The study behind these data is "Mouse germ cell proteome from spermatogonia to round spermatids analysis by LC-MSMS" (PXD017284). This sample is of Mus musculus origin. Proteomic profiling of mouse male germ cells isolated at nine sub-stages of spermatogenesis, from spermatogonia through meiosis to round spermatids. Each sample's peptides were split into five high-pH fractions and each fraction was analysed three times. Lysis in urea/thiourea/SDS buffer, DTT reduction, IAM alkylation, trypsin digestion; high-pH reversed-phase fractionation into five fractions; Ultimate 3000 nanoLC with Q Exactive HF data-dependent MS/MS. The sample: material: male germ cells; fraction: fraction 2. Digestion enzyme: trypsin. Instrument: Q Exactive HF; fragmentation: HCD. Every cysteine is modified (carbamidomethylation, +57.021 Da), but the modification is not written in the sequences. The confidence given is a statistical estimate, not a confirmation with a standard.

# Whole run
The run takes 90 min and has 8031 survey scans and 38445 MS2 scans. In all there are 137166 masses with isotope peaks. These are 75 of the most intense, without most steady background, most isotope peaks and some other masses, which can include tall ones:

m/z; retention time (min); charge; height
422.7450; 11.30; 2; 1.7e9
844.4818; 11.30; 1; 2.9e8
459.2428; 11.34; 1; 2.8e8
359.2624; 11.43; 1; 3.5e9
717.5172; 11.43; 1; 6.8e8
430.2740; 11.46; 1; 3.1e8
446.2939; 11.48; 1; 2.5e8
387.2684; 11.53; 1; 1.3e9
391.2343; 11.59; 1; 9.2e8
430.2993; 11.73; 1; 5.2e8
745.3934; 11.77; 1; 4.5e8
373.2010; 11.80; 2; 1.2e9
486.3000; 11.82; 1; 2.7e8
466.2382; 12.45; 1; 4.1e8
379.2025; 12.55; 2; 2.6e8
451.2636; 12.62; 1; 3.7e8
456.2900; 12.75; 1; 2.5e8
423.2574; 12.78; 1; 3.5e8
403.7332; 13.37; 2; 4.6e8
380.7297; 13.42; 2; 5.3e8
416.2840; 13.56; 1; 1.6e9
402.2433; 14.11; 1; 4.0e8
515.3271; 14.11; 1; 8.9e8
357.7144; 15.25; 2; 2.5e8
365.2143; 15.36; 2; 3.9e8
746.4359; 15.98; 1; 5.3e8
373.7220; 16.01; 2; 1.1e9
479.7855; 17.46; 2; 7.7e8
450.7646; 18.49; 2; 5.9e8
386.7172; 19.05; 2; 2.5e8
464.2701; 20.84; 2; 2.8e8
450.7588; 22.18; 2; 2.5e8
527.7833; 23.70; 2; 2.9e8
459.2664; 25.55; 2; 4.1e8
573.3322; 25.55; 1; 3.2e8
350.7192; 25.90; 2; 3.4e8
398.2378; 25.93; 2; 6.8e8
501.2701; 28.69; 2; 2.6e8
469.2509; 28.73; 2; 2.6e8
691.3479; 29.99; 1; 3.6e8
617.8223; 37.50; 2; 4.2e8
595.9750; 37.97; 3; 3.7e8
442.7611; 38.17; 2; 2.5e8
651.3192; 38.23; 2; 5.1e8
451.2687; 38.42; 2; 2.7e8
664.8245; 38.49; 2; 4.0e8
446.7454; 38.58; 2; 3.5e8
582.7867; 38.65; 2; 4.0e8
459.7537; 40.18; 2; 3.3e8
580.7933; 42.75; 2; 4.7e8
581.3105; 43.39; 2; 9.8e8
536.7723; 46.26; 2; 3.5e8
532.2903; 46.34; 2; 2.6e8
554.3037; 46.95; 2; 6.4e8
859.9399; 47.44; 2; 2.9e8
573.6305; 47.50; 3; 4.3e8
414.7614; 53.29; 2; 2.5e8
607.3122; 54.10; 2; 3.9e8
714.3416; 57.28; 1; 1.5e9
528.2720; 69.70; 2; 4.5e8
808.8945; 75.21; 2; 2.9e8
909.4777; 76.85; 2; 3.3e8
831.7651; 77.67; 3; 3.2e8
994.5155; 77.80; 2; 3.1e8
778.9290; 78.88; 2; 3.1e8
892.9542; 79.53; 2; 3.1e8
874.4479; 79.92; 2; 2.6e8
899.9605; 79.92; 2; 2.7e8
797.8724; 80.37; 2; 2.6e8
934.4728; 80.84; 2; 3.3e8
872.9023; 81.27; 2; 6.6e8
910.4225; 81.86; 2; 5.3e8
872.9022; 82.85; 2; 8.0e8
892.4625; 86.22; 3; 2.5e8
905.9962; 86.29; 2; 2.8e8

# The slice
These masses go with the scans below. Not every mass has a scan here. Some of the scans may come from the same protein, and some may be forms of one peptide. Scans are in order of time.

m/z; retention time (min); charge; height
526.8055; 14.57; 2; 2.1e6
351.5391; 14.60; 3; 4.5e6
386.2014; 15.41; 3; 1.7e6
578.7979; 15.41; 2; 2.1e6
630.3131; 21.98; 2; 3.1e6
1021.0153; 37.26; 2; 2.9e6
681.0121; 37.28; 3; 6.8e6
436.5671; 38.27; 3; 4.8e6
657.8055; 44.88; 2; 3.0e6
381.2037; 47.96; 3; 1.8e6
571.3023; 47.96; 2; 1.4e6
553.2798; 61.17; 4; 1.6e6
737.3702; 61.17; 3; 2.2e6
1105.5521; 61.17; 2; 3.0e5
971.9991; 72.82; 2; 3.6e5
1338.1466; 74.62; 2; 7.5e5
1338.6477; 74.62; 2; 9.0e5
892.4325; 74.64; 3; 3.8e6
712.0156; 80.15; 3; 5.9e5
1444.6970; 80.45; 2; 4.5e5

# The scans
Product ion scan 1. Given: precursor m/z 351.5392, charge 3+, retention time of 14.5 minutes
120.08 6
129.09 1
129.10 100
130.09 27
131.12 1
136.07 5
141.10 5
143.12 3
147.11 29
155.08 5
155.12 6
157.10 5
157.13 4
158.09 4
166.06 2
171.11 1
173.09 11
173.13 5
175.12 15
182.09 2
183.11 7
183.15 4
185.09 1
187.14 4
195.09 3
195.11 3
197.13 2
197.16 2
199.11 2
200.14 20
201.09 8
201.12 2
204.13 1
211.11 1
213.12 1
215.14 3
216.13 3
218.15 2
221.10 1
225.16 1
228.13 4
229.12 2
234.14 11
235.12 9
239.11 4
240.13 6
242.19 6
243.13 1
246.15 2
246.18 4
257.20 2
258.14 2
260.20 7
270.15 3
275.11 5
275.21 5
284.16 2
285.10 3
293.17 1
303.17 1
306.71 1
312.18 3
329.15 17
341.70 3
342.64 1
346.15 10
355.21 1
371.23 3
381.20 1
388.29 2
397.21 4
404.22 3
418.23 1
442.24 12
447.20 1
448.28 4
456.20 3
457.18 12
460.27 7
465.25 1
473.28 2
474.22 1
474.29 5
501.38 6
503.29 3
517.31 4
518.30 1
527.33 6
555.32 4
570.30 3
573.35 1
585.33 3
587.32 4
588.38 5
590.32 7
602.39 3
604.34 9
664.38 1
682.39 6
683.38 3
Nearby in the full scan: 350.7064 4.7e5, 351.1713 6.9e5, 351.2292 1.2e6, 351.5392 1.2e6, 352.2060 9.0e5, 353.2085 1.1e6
Proposed peptide: LKEPHTISK
Confidence: very high
Also possible: none
Protein: Lysophospholipase D GDPD1 (Gdpd1, Q9CRY7)
Identified fragments: 129.10 = y1-H2O, 147.11 = y1, 130.09 = y1-NH3, 234.14 = y2, 682.39 = y6, 242.19 = b2, 397.21 = y7-H2O++, 448.28 = y4, 228.13 = y6+++, 587.32 = b5-H2O, 216.13 = y2-H2O, 585.33 = y5, 341.70 = y6++, 371.23 = b3, 284.16 = y5-H2O++, 225.16 = b2-NH3, 293.17 = y5++, 303.17 = b5++, 664.38 = y6-H2O

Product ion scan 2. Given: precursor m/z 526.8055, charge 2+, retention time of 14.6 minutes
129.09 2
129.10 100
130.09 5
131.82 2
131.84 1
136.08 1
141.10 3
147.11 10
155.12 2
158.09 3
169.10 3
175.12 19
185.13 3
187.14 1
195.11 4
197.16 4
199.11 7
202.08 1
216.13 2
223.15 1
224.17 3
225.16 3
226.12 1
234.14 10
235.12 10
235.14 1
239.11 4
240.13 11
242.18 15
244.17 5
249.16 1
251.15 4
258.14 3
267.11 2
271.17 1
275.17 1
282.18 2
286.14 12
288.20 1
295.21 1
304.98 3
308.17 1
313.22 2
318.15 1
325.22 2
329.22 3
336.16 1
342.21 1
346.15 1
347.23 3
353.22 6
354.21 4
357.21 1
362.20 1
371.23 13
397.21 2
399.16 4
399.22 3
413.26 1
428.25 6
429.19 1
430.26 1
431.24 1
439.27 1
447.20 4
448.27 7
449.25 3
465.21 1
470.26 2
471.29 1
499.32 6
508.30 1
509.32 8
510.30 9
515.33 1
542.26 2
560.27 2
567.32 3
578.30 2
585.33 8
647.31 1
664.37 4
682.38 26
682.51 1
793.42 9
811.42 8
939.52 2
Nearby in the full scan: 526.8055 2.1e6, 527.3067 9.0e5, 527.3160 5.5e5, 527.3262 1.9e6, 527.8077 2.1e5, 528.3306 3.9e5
The same neutral mass as scan 1, at another charge and at about the same time. Recurring here: that scan's b2, b3, y1, y2, y4, y5 and y6.
Proposed peptide: LKEPHTISK
Confidence: very high
Also possible: none
Protein: Lysophospholipase D GDPD1 (Gdpd1, Q9CRY7)
Identified fragments: 129.10 = y1-H2O, 682.38 = y6, 242.18 = b2, 371.23 = b3, 147.11 = y1, 234.14 = y2, 793.42 = y7-H2O, 811.42 = y7, 585.33 = y5, 448.27 = y4, 353.22 = b3-H2O, 130.09 = y1-NH3, 664.37 = y6-H2O, 449.25 = internal PHTI, 224.17 = b2-H2O, 347.23 = y3, 225.16 = b2-NH3, 329.22 = y3-H2O, 567.32 = y5-H2O, 470.26 = y8++, 216.13 = y2-H2O, 939.52 = y8, 397.21 = y7-H2O++, 318.15 = internal PHT-H2O, 465.21 = internal EPHT, 336.16 = internal PHT, 430.26 = y4-H2O

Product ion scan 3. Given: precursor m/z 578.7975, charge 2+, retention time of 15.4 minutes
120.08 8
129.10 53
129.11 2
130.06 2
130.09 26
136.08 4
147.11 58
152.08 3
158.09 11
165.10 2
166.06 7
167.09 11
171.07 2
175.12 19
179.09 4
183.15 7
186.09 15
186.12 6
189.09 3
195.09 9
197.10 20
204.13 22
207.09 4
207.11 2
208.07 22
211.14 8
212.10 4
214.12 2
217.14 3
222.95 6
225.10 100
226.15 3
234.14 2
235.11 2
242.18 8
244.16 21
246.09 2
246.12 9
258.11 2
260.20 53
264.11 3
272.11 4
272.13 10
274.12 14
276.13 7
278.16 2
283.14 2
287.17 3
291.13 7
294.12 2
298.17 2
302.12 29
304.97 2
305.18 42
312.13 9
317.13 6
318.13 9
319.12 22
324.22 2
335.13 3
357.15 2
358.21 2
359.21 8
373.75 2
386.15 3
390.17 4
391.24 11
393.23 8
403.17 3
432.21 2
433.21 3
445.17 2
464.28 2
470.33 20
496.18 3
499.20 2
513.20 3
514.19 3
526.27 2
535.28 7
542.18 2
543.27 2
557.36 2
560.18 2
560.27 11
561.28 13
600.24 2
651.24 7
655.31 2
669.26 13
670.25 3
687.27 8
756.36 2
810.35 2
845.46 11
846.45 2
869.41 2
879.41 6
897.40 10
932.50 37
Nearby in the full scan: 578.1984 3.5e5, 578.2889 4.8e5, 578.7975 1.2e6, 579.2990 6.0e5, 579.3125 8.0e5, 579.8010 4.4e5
Proposed peptide: SHSSNSSPIIK
Confidence: very high
Also possible: none
Protein: Telomere-associated protein RIF1 (Rif1, Q6PR54)
Identified fragments: 225.10 = b2, 147.11 = y1, 260.20 = y2, 129.10 = y1-H2O, 932.50 = y9, 130.09 = y1-NH3, 197.10 = a2, 470.33 = y4, 669.26 = b7-H2O, 845.46 = y8, 897.40 = b9, 312.13 = b3, 242.18 = y2-H2O, 211.14 = internal PI, 687.27 = b7, 183.15 = internal PI-CO, 535.28 = y10++, 207.09 = b2-H2O, 513.20 = b5, 335.13 = b7-H2O++, 496.18 = b5-NH3, 298.17 = internal SPI, 557.36 = y5, 600.24 = b6, 294.12 = b3-H2O, 324.22 = internal PII, 869.41 = a9

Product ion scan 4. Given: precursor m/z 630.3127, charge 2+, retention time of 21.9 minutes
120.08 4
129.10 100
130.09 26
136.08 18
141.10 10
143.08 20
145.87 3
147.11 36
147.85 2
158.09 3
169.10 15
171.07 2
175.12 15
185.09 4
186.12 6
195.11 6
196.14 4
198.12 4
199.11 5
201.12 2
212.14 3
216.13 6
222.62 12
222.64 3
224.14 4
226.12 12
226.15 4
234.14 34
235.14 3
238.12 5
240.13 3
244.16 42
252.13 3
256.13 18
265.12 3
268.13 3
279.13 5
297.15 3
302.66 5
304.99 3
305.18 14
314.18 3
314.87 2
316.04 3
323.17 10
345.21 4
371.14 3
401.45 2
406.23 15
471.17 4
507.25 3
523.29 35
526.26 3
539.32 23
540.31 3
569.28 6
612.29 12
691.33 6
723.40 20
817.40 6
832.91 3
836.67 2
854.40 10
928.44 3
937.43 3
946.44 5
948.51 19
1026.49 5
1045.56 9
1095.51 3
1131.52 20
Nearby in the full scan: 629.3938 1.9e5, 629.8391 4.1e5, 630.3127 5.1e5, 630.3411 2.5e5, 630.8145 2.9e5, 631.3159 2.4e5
Proposed peptide: KGQETFYTASK
Confidence: very high
Also possible: none
Protein: Thioredoxin reductase 3 (Txnrd3, Q99MD6)
Identified fragments: 129.10 = y1-H2O, 147.11 = y1, 234.14 = y2, 130.09 = y1-NH3, 1131.52 = y10, 136.08 = imm(Y), 406.23 = y4, 169.10 = b2-NH3, 305.18 = y3, 854.40 = b7, 817.40 = y7, 186.12 = b2, 569.28 = y5, 216.13 = y2-H2O, 691.33 = b6, 1026.49 = b9, 946.44 = y8, 120.08 = imm(F), 297.15 = b3-NH3, 526.26 = b5-H2O, 937.43 = b8-H2O, 928.44 = y8-H2O, 1095.51 = b10-H2O, 314.18 = b3
Another precursor seems to contribute: AAAPPQPSPPPTK/2 at m/z 629.84, with 143.08 = b2, 345.21 = y3, 723.40 = y7, 948.51 = y9, 1045.56 = y10

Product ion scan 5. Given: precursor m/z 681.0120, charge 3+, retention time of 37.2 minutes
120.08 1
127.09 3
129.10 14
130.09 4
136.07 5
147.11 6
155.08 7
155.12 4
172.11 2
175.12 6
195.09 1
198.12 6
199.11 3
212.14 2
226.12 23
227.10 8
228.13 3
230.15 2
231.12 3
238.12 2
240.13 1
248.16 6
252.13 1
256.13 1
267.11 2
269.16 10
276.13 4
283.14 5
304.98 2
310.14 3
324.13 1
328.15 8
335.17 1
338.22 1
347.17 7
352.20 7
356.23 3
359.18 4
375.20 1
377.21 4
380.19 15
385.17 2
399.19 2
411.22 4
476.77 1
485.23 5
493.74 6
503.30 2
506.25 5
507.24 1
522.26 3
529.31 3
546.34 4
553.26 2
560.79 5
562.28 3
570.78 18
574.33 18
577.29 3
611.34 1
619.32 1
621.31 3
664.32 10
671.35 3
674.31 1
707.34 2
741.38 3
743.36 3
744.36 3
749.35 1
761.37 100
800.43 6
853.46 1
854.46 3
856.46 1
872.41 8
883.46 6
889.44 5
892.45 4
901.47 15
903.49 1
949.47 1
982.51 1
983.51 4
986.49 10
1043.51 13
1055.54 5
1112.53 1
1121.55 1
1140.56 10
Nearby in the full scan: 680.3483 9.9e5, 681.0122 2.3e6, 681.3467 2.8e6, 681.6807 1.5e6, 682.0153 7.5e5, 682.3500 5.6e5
Proposed peptide: KVQFAPETPGPQPSAETTR
Confidence: very high
Also possible: none
Protein: Beta-arrestin-2 (Arrb2, Q91YI4)
Identified fragments: 761.37 = y7, 226.12 = internal PQ, 570.78 = y11++, 574.33 = b5, 901.47 = b8, 380.19 = internal PGPQ, 1043.51 = y10, 986.49 = y9, 1140.56 = y11, 664.32 = y6, 328.15 = internal PET, 227.10 = internal PE, 872.41 = y8-NH3, 347.17 = internal QFA, 155.08 = internal PG, 175.12 = y1, 883.46 = b8-H2O, 800.43 = b7, 198.12 = internal PQ-CO, 493.74 = y9++, 283.14 = internal GPQ, 889.44 = y8, 1055.54 = b10, 485.23 = y9-NH3++, 546.34 = a5, 276.13 = internal QF, 377.21 = y3, 127.09 = internal PG-CO, 522.26 = y10++, 310.14 = internal PET-H2O, 744.36 = y7-NH3, 743.36 = y7-H2O, 577.29 = y5, 199.11 = internal TP, 356.23 = b3, 228.13 = internal VQ, 621.31 = y12++, 503.30 = b4, 399.19 = internal APET, 238.12 = internal TPG-H2O, 385.17 = internal ETPG, 375.20 = internal VQF, 256.13 = internal TPG, 120.08 = imm(F), 252.13 = internal PGP, 338.22 = b3-H2O

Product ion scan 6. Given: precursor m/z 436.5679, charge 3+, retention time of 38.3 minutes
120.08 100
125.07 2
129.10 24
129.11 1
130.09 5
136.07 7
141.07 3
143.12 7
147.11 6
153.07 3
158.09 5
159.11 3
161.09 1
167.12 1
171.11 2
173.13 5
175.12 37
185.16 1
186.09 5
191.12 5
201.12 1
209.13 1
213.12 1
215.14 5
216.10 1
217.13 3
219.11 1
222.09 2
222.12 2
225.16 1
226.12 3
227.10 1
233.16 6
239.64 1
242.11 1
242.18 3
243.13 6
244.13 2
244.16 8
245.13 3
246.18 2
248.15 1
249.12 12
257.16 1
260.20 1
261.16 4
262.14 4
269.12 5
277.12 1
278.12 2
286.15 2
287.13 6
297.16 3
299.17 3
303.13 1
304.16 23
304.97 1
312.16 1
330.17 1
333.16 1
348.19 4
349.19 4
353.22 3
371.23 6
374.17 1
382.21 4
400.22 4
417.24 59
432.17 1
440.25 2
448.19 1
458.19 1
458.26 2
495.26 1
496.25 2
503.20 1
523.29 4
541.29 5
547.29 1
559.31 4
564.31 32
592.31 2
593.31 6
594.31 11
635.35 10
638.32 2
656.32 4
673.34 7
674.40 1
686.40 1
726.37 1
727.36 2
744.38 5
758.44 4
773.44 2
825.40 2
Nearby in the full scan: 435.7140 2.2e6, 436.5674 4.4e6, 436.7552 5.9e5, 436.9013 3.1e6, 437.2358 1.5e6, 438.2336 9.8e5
Proposed peptide: KLESTNAFLER
Confidence: very high
Also possible: none
Protein: M-phase phosphoprotein 8 (Mphosph8, Q3TYA6)
Identified fragments: 120.08 = imm(F), 417.24 = y3, 175.12 = y1, 564.31 = y4, 304.16 = y2, 635.35 = y5, 673.34 = b6, 371.23 = b3, 287.13 = y2-NH3, 233.16 = internal FL-CO, 243.13 = internal LE, 158.09 = y1-NH3, 541.29 = b5-H2O, 215.14 = internal LE-CO, 191.12 = internal AF-CO, 744.38 = b7, 400.22 = y3-NH3, 559.31 = b5, 261.16 = internal FL, 656.32 = b6-NH3, 353.22 = b3-H2O, 242.18 = b2, 727.36 = b7-NH3, 440.25 = b4-H2O, 458.26 = b4, 286.15 = y2-H2O, 216.10 = internal TN, 219.11 = internal AF, 129.11 = imm(R), 225.16 = b2-NH3, 374.17 = internal STNA, 303.13 = internal STN, 726.37 = b7-H2O, 209.13 = y3++, 547.29 = y4-NH3, 432.17 = internal ESTN

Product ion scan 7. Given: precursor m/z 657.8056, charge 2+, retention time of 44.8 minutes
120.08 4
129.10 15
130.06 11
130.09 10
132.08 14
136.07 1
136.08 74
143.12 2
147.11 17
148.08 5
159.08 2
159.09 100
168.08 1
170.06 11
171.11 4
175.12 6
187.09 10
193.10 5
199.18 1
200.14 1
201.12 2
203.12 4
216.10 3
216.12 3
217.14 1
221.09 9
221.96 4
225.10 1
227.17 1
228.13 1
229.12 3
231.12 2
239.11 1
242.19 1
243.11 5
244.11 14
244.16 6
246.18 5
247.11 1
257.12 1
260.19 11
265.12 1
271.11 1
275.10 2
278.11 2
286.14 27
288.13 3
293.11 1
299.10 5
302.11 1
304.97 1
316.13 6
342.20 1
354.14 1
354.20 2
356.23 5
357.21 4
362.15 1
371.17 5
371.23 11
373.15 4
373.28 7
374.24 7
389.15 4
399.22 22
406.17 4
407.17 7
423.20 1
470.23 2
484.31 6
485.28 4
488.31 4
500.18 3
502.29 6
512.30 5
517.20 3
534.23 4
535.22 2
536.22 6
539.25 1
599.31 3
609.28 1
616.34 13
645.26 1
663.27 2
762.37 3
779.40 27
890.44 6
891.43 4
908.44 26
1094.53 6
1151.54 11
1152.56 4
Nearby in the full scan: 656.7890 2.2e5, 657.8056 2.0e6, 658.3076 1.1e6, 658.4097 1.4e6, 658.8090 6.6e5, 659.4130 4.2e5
Proposed peptide: YGWEYNQQVK
Confidence: very high
Also possible: none
Protein: Thioredoxin reductase 3 (Txnrd3, Q99MD6)
Identified fragments: 159.09 = imm(W), 136.08 = imm(Y), 779.40 = y6, 908.44 = y7, 147.11 = y1, 129.10 = y1-H2O, 244.11 = internal GW, 616.34 = y5, 1151.54 = y9, 130.09 = y1-NH3, 221.09 = b2, 407.17 = b3, 374.24 = y3, 890.44 = y7-H2O, 536.22 = b4, 1094.53 = y8, 502.29 = y4, 316.13 = internal WE, 371.17 = internal NQQ, 243.11 = internal NQ, 246.18 = y2, 193.10 = a2, 356.23 = y3-H2O, 485.28 = y4-NH3, 357.21 = y3-NH3, 891.43 = y7-NH3, 406.17 = internal YNQ, 373.15 = internal GWE, 762.37 = y6-NH3, 288.13 = internal WE-CO, 599.31 = y5-NH3, 470.23 = internal NQQV, 275.10 = internal EY-H2O, 278.11 = internal YN, 257.12 = internal QQ, 293.11 = internal EY, 265.12 = internal EY-CO, 228.13 = internal QV, 200.14 = internal QV-CO, 539.25 = y8-NH3++

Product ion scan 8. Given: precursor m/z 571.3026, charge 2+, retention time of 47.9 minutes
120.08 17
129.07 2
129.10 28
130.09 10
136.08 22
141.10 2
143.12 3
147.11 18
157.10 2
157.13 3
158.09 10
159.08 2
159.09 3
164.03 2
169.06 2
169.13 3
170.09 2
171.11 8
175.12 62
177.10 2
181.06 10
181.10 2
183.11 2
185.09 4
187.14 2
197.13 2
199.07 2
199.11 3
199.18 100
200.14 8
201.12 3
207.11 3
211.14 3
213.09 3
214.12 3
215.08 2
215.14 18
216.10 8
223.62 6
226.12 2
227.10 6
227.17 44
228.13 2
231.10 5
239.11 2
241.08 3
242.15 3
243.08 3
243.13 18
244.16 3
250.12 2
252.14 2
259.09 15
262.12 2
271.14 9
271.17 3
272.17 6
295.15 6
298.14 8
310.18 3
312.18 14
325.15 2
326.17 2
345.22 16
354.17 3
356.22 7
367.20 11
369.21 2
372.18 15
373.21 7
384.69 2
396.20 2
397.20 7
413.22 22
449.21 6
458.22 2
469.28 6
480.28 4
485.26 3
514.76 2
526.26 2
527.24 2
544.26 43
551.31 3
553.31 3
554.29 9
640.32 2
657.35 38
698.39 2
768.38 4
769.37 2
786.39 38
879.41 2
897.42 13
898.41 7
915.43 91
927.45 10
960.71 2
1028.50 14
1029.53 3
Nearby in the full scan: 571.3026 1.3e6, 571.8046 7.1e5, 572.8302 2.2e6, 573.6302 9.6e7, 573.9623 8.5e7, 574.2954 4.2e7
Proposed peptide: LLEEIMTHR
Confidence: very high
Also possible: none
Protein: Structural maintenance of chromosomes protein 6 (Smc6, Q924W5)
Identified fragments: 199.18 = a2, 915.43 = y7, 175.12 = y1, 227.17 = b2, 544.26 = y4, 657.35 = y5, 786.39 = y6, 413.22 = y3, 215.14 = internal LE-CO, 243.13 = internal LE, 372.18 = internal LEE, 259.09 = internal EE, 312.18 = y2, 897.42 = y7-H2O, 158.09 = y1-NH3, 356.22 = b3, 898.41 = y7-NH3, 295.15 = y2-NH3, 449.21 = y7-H2O++, 231.10 = internal EE-CO, 768.38 = y6-H2O, 485.26 = b4, 241.08 = internal EE-H2O, 354.17 = internal LEE-H2O, 396.20 = y3-NH3, 458.22 = y7++, 640.32 = y5-NH3, 384.69 = y6-H2O++, 527.24 = y4-NH3, 769.37 = y6-NH3, 514.76 = y8++, 239.11 = internal TH, 526.26 = y4-H2O

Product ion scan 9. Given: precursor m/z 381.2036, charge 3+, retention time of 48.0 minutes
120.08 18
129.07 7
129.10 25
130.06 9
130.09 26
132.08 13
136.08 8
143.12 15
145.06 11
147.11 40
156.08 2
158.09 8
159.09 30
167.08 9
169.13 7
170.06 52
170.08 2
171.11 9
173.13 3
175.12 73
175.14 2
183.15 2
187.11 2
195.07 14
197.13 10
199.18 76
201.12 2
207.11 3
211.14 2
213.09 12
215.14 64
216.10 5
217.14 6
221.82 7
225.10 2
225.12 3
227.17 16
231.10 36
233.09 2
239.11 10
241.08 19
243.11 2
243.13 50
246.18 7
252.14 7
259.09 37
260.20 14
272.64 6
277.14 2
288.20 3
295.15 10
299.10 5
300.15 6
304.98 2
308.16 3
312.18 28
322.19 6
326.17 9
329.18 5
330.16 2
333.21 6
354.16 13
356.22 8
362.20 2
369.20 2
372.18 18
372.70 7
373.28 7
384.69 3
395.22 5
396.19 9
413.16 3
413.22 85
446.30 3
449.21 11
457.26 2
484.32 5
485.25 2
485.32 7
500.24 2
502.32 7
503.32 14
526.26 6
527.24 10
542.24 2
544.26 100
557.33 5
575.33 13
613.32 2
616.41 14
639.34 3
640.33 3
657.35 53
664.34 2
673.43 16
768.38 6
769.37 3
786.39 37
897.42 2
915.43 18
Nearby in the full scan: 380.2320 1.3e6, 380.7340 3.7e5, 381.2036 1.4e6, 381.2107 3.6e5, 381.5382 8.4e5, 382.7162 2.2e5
The same neutral mass as scan 8, in a different charge state and at about the same time. The peaks in common include that scan's b3, y1, y2, y3, y4, y5, y6 and y7.
Proposed peptide: LLEEIMTHR
Confidence: very high
Also possible: none
Protein: Structural maintenance of chromosomes protein 6 (Smc6, Q924W5)
Identified fragments: 544.26 = y4, 413.22 = y3, 199.18 = a2, 175.12 = y1, 215.14 = internal LE-CO, 657.35 = y5, 243.13 = internal LE, 786.39 = y6, 259.09 = internal EE, 231.10 = internal EE-CO, 312.18 = y2, 241.08 = internal EE-H2O, 372.18 = internal LEE, 915.43 = y7, 227.17 = b2, 354.16 = internal LEE-H2O, 449.21 = y7-H2O++, 239.11 = internal TH, 295.15 = y2-NH3, 527.24 = y4-NH3, 396.19 = y3-NH3, 158.09 = y1-NH3, 356.22 = b3, 768.38 = y6-H2O, 272.64 = y4++, 526.26 = y4-H2O, 395.22 = y3-H2O, 329.18 = y5++, 225.12 = internal LE-H2O, 639.34 = y5-H2O, 207.11 = y3++, 384.69 = y6-H2O++, 897.42 = y7-H2O, 233.09 = internal MT

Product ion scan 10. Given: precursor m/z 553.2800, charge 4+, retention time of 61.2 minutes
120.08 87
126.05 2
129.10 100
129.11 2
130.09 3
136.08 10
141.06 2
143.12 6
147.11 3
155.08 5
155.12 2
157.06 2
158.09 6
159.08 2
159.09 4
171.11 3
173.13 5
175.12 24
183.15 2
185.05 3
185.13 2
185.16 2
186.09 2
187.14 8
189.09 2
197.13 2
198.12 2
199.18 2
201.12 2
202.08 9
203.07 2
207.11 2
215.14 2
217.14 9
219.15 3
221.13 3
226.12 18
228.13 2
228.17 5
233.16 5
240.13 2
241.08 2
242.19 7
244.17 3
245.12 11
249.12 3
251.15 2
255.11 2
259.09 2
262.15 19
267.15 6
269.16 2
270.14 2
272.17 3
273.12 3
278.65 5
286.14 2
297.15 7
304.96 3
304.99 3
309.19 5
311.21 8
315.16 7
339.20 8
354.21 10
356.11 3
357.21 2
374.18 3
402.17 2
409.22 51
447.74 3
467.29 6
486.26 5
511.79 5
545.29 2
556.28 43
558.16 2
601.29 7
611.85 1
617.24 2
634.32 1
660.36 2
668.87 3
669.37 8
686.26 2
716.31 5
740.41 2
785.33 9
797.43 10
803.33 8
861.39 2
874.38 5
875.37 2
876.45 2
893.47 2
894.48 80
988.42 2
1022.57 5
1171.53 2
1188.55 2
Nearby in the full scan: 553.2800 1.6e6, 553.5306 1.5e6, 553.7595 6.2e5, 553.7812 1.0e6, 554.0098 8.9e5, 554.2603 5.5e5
Proposed peptide: VKEEDDSANSLKPGALFFSR
Confidence: very high
Also possible: none
Protein: DNA repair protein XRCC1 (Xrcc1, Q60596)
Identified fragments: 120.08 = imm(F), 894.48 = y8, 409.22 = y3, 556.28 = y4, 175.12 = y1, 262.15 = y2, 226.12 = internal PGA, 245.12 = y2-NH3, 354.21 = internal KPGA, 797.43 = y7, 785.33 = b7-H2O, 202.08 = internal NS, 669.37 = y5, 803.33 = b7, 339.20 = b3-H2O, 601.29 = b5, 315.16 = internal NSL, 297.15 = internal NSL-H2O, 242.19 = internal LK, 158.09 = y1-NH3, 511.79 = y9++, 155.08 = internal PG, 1022.57 = y9, 228.17 = b2, 716.31 = b6, 486.26 = b4, 173.13 = internal SL-CO, 278.65 = y4++, 874.38 = b8, 185.05 = internal DS-H2O, 668.87 = y12++, 447.74 = y8++, 273.12 = internal SAN, 660.36 = y12-NH3++, 255.11 = internal SAN-H2O, 129.11 = imm(R), 241.08 = internal EE-H2O, 988.42 = b9, 1188.55 = b11, 201.12 = internal SL, 402.17 = b7++, 159.08 = internal SA, 141.06 = internal SA-H2O, 186.09 = internal AN, 357.21 = b3, 185.13 = internal AL, 740.41 = y6, 259.09 = internal EE, 203.07 = internal DS, 1171.53 = b11-NH3, 611.85 = y11++

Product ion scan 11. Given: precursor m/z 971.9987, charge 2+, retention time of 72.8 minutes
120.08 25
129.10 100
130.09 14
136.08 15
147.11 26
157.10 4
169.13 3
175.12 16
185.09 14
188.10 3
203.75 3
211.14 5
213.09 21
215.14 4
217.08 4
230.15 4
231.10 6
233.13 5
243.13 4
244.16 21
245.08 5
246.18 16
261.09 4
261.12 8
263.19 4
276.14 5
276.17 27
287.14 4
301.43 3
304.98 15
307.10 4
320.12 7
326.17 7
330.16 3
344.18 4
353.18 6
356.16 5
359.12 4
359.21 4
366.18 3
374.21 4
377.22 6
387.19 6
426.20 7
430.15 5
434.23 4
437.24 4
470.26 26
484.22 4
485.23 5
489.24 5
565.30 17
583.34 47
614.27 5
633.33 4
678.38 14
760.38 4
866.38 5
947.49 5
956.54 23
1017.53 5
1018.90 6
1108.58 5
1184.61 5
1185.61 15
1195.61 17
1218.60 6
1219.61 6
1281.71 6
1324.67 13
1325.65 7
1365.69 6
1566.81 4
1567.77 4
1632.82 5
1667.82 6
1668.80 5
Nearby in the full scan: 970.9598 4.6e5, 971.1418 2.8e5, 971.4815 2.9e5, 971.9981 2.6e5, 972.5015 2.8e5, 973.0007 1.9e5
Proposed peptide: FKTELESTSEIIGFDVK
Confidence: very high
Also possible: none
Protein: M-phase phosphoprotein 8 (Mphosph8, Q3TYA6)
Identified fragments: 129.10 = y1-H2O, 276.17 = b2, 147.11 = y1, 120.08 = imm(F), 1195.61 = y11, 565.30 = y5, 246.18 = y2, 130.09 = y1-NH3, 678.38 = y6, 1324.67 = y12, 320.12 = internal GFD, 1667.82 = y15, 377.22 = b3, 489.24 = b4-NH3, 1108.58 = y10, 1566.81 = y14, 344.18 = y3-NH3, 359.21 = b3-H2O, 330.16 = internal LES

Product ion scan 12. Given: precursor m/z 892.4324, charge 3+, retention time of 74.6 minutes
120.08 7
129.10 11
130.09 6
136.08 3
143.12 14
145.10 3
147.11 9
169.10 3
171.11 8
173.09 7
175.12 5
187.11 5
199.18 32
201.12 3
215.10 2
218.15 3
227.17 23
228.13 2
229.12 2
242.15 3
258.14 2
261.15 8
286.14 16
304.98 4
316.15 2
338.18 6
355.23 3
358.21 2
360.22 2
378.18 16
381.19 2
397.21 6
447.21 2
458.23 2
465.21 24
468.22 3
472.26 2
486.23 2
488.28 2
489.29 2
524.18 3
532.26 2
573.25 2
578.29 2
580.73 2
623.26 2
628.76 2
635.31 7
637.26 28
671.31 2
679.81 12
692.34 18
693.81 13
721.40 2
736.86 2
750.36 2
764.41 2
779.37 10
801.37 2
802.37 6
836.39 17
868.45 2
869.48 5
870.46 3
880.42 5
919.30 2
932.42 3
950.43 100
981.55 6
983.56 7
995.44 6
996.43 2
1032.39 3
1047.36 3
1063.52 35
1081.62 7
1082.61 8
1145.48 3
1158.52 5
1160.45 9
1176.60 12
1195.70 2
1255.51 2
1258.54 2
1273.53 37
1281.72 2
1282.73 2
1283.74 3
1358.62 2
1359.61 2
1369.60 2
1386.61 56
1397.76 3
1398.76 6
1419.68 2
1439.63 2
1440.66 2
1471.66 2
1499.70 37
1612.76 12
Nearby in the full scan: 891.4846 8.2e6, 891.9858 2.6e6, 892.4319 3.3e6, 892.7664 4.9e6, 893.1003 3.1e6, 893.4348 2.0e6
Proposed peptide: LLQDDSAHDYDLIIIGGGSGGLSCAK
Confidence: very high
Also possible: none
Protein: Thioredoxin reductase 3 (Txnrd3, Q99MD6)
Identified fragments: 950.43 = y11, 1386.61 = b12, 1499.70 = b13, 1273.53 = b11, 1063.52 = y12, 199.18 = a2, 637.26 = b11++, 465.21 = y4, 227.17 = b2, 692.34 = y7, 836.39 = y9, 378.18 = y3, 143.12 = internal IG-CO, 693.81 = b12++, 1176.60 = y13, 1612.76 = b14, 129.10 = y1-H2O, 779.37 = y8, 147.11 = y1, 171.11 = internal IG, 635.31 = y6, 130.09 = y1-NH3, 995.44 = b9, 880.42 = b8, 932.42 = y11-H2O, 218.15 = y2, 242.15 = internal LQ, 201.12 = y2-NH3, 136.08 = imm(Y), 355.23 = b3, 532.26 = y12++, 1359.61 = a12 isotope, 258.14 = internal GLS, 750.36 = b13++, 578.29 = y5, 229.12 = internal DL, 1369.60 = b12-NH3, 1358.62 = a12, 1255.51 = b11-H2O, 447.21 = y10++, 228.13 = internal IGG, 628.76 = b11-NH3++

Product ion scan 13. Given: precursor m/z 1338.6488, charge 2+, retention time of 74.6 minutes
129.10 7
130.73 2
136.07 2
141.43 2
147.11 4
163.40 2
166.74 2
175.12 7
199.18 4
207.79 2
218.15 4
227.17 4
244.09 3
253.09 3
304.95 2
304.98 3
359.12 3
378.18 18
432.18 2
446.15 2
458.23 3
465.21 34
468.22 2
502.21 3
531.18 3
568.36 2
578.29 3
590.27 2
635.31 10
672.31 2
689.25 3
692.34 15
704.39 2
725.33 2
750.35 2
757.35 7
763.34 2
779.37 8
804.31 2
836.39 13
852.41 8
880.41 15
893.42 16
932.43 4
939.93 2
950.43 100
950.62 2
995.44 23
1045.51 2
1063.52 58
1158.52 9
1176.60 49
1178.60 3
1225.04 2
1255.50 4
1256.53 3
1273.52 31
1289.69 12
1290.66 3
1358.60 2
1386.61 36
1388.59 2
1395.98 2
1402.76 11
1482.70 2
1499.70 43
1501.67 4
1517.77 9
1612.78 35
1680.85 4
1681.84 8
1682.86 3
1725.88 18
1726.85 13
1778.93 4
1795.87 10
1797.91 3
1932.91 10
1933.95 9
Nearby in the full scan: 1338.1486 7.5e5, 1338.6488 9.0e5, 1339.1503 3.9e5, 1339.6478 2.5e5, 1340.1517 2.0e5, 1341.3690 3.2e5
Proposed peptide: LLQDDSAHDYDLIIIGGGSGGLSCAK selected as M+1
Confidence: very high
Also possible: none
Protein: Thioredoxin reductase 3 (Txnrd3, Q99MD6)
Identified fragments: 950.43 = y11, 1063.52 = y12, 1176.60 = y13, 1499.70 = b13, 1386.61 = b12, 1612.78 = b14, 465.21 = y4, 1273.52 = b11, 995.44 = b9, 378.18 = y3, 1725.88 = b15, 893.42 = y10, 880.41 = b8, 692.34 = y7, 836.39 = y9, 1289.69 = y14, 1402.76 = y15, 1932.91 = y19, 635.31 = y6, 1795.87 = y18, 1517.77 = y16, 1158.52 = b10, 852.41 = a8, 779.37 = y8, 129.10 = y1-H2O, 1255.50 = b11-H2O, 147.11 = y1, 218.15 = y2, 1680.85 = y17, 227.17 = b2, 199.18 = a2, 932.43 = y11-H2O, 578.29 = y5, 244.09 = internal QD, 359.12 = internal QDD, 531.18 = internal HDYD, 253.09 = internal HD, 136.07 = imm(Y), 725.33 = b7-H2O, 672.31 = b6, 1045.51 = y12-H2O, 750.35 = b13++

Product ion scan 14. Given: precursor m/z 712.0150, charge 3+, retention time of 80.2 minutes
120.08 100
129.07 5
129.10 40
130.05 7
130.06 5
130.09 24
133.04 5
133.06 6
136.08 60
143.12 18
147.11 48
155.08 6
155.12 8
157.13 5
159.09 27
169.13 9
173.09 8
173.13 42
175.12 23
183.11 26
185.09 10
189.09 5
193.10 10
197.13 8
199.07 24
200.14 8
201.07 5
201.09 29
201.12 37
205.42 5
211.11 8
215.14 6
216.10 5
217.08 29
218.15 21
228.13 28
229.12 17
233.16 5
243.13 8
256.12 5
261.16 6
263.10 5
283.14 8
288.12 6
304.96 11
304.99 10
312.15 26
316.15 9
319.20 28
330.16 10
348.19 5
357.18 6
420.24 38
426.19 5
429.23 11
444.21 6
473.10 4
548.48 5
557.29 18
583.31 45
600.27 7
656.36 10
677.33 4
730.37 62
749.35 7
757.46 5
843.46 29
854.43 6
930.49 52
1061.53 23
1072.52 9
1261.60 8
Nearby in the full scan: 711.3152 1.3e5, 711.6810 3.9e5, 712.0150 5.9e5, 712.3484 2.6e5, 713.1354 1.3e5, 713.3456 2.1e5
Proposed peptide: LSEVQVSEAEMSLFYTTAK selected as M+1
Confidence: very high
Also possible: none
Protein: DEAH (Asp-Glu-Ala-His) box polypeptide 37 (Dhx37, Q6NZL1)
Identified fragments: 120.08 = imm(F), 730.37 = y6, 136.08 = imm(Y), 930.49 = y8, 147.11 = y1, 583.31 = y5, 173.13 = a2, 129.10 = y1-H2O, 420.24 = y4, 201.12 = b2, 843.46 = y7, 201.09 = internal EA, 217.08 = internal SE, 228.13 = internal VQ, 319.20 = y3, 183.11 = b2-H2O, 312.15 = b3-H2O, 199.07 = internal SE-H2O, 130.09 = y1-NH3, 1061.53 = y9, 218.15 = y2, 557.29 = b5, 229.12 = internal EV, 429.23 = b4, 330.16 = b3, 656.36 = b6, 316.15 = internal SEV, 211.11 = internal EV-H2O, 173.09 = internal TA, 1261.60 = y11, 200.14 = y2-H2O, 357.18 = y6-NH3++, 155.08 = internal TA-H2O, 854.43 = b8-H2O, 261.16 = internal LF, 444.21 = internal SEVQ, 288.12 = internal SEA, 189.09 = internal SE-CO, 348.19 = internal SLF, 233.16 = internal LF-CO

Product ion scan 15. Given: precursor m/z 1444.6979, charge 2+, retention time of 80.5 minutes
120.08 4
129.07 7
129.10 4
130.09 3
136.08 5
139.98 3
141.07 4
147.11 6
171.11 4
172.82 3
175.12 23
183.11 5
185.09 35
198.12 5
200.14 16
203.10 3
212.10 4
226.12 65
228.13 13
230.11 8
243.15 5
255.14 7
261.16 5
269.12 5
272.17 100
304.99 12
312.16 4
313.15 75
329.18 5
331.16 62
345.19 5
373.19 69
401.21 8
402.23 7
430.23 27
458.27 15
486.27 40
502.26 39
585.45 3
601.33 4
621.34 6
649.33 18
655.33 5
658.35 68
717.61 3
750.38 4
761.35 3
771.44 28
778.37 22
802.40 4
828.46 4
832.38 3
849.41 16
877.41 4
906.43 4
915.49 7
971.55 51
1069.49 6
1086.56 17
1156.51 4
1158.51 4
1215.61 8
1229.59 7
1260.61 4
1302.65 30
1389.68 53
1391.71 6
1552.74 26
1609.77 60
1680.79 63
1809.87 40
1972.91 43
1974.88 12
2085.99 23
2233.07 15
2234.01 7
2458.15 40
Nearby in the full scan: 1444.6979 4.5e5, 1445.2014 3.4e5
Proposed peptide: TTQVPQFLYEAGYSSEDSIIGVTEPR selected as M+1
Confidence: very high
Also possible: none
Protein: DEAH (Asp-Glu-Ala-His) box polypeptide 37 (Dhx37, Q6NZL1)
Identified fragments: 272.17 = y2, 313.15 = b3-H2O, 373.19 = internal PQF, 658.35 = y6, 226.12 = internal PQ, 1680.79 = y16, 331.16 = b3, 1609.77 = y15, 1389.68 = y13, 971.55 = y9, 1972.91 = y18, 2458.15 = y22, 486.27 = internal PQFL, 1809.87 = y17, 502.26 = y4, 185.09 = b2-H2O, 1302.65 = y12, 771.44 = y7, 430.23 = b4, 1552.74 = y14, 2085.99 = y19, 175.12 = y1, 778.37 = internal PQFLYE, 649.33 = internal PQFLY, 1086.56 = y10, 200.14 = internal QV-CO, 2233.07 = y20, 228.13 = internal QV, 230.11 = internal TQ, 1215.61 = y11, 401.21 = y3, 402.23 = a4, 1229.59 = y22++, 255.14 = y2-NH3, 915.49 = b8, 129.07 = internal AG, 136.08 = imm(Y), 655.33 = b6, 261.16 = internal FL, 198.12 = internal PQ-CO, 329.18 = internal TQV, 212.10 = internal TQ-H2O, 802.40 = b7, 1260.61 = b11-H2O, 120.08 = imm(F), 601.33 = y5, 171.11 = internal IG, 832.38 = y16-NH3++, 203.10 = b2

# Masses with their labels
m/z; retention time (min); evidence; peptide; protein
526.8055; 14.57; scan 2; LKEPHTISK; Gdpd1
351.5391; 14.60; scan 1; LKEPHTISK; Gdpd1
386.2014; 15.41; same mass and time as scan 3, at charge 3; SHSSNSSPIIK; Rif1
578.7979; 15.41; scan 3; SHSSNSSPIIK; Rif1
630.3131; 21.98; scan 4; KGQETFYTASK; Txnrd3
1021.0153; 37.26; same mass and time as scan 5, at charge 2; KVQFAPETPGPQPSAETTR; Arrb2
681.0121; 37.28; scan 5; KVQFAPETPGPQPSAETTR; Arrb2
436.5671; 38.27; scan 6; KLESTNAFLER; Mphosph8
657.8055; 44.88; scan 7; YGWEYNQQVK; Txnrd3
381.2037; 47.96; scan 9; LLEEIMTHR; Smc6
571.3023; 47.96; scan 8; LLEEIMTHR; Smc6
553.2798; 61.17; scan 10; VKEEDDSANSLKPGALFFSR; Xrcc1
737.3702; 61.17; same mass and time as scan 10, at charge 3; VKEEDDSANSLKPGALFFSR; Xrcc1
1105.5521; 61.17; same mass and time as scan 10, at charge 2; VKEEDDSANSLKPGALFFSR; Xrcc1
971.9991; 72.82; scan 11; FKTELESTSEIIGFDVK; Mphosph8
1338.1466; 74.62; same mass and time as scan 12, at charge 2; LLQDDSAHDYDLIIIGGGSGGLSCAK; Txnrd3
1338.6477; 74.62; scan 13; LLQDDSAHDYDLIIIGGGSGGLSCAK selected as M+1; Txnrd3
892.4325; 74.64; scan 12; LLQDDSAHDYDLIIIGGGSGGLSCAK; Txnrd3
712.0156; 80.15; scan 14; LSEVQVSEAEMSLFYTTAK selected as M+1; Dhx37
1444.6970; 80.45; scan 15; TTQVPQFLYEAGYSSEDSIIGVTEPR selected as M+1; Dhx37

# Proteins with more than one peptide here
- Scans 4, 7, 12 and 13: 3 peptides of Thioredoxin reductase 3 (Txnrd3, Q99MD6). These scans cover residues 157-182, 239-248 and 299-309 of its 652 residues.
- Scans 6 and 11: 2 peptides of M-phase phosphoprotein 8 (Mphosph8, Q3TYA6). These scans cover residues 182-198 and 345-355 of its 858 residues.
- Scans 14 and 15: 2 peptides of DEAH (Asp-Glu-Ala-His) box polypeptide 37 (Dhx37, Q6NZL1). These scans cover residues 99-117 and 278-303 of its 1150 residues.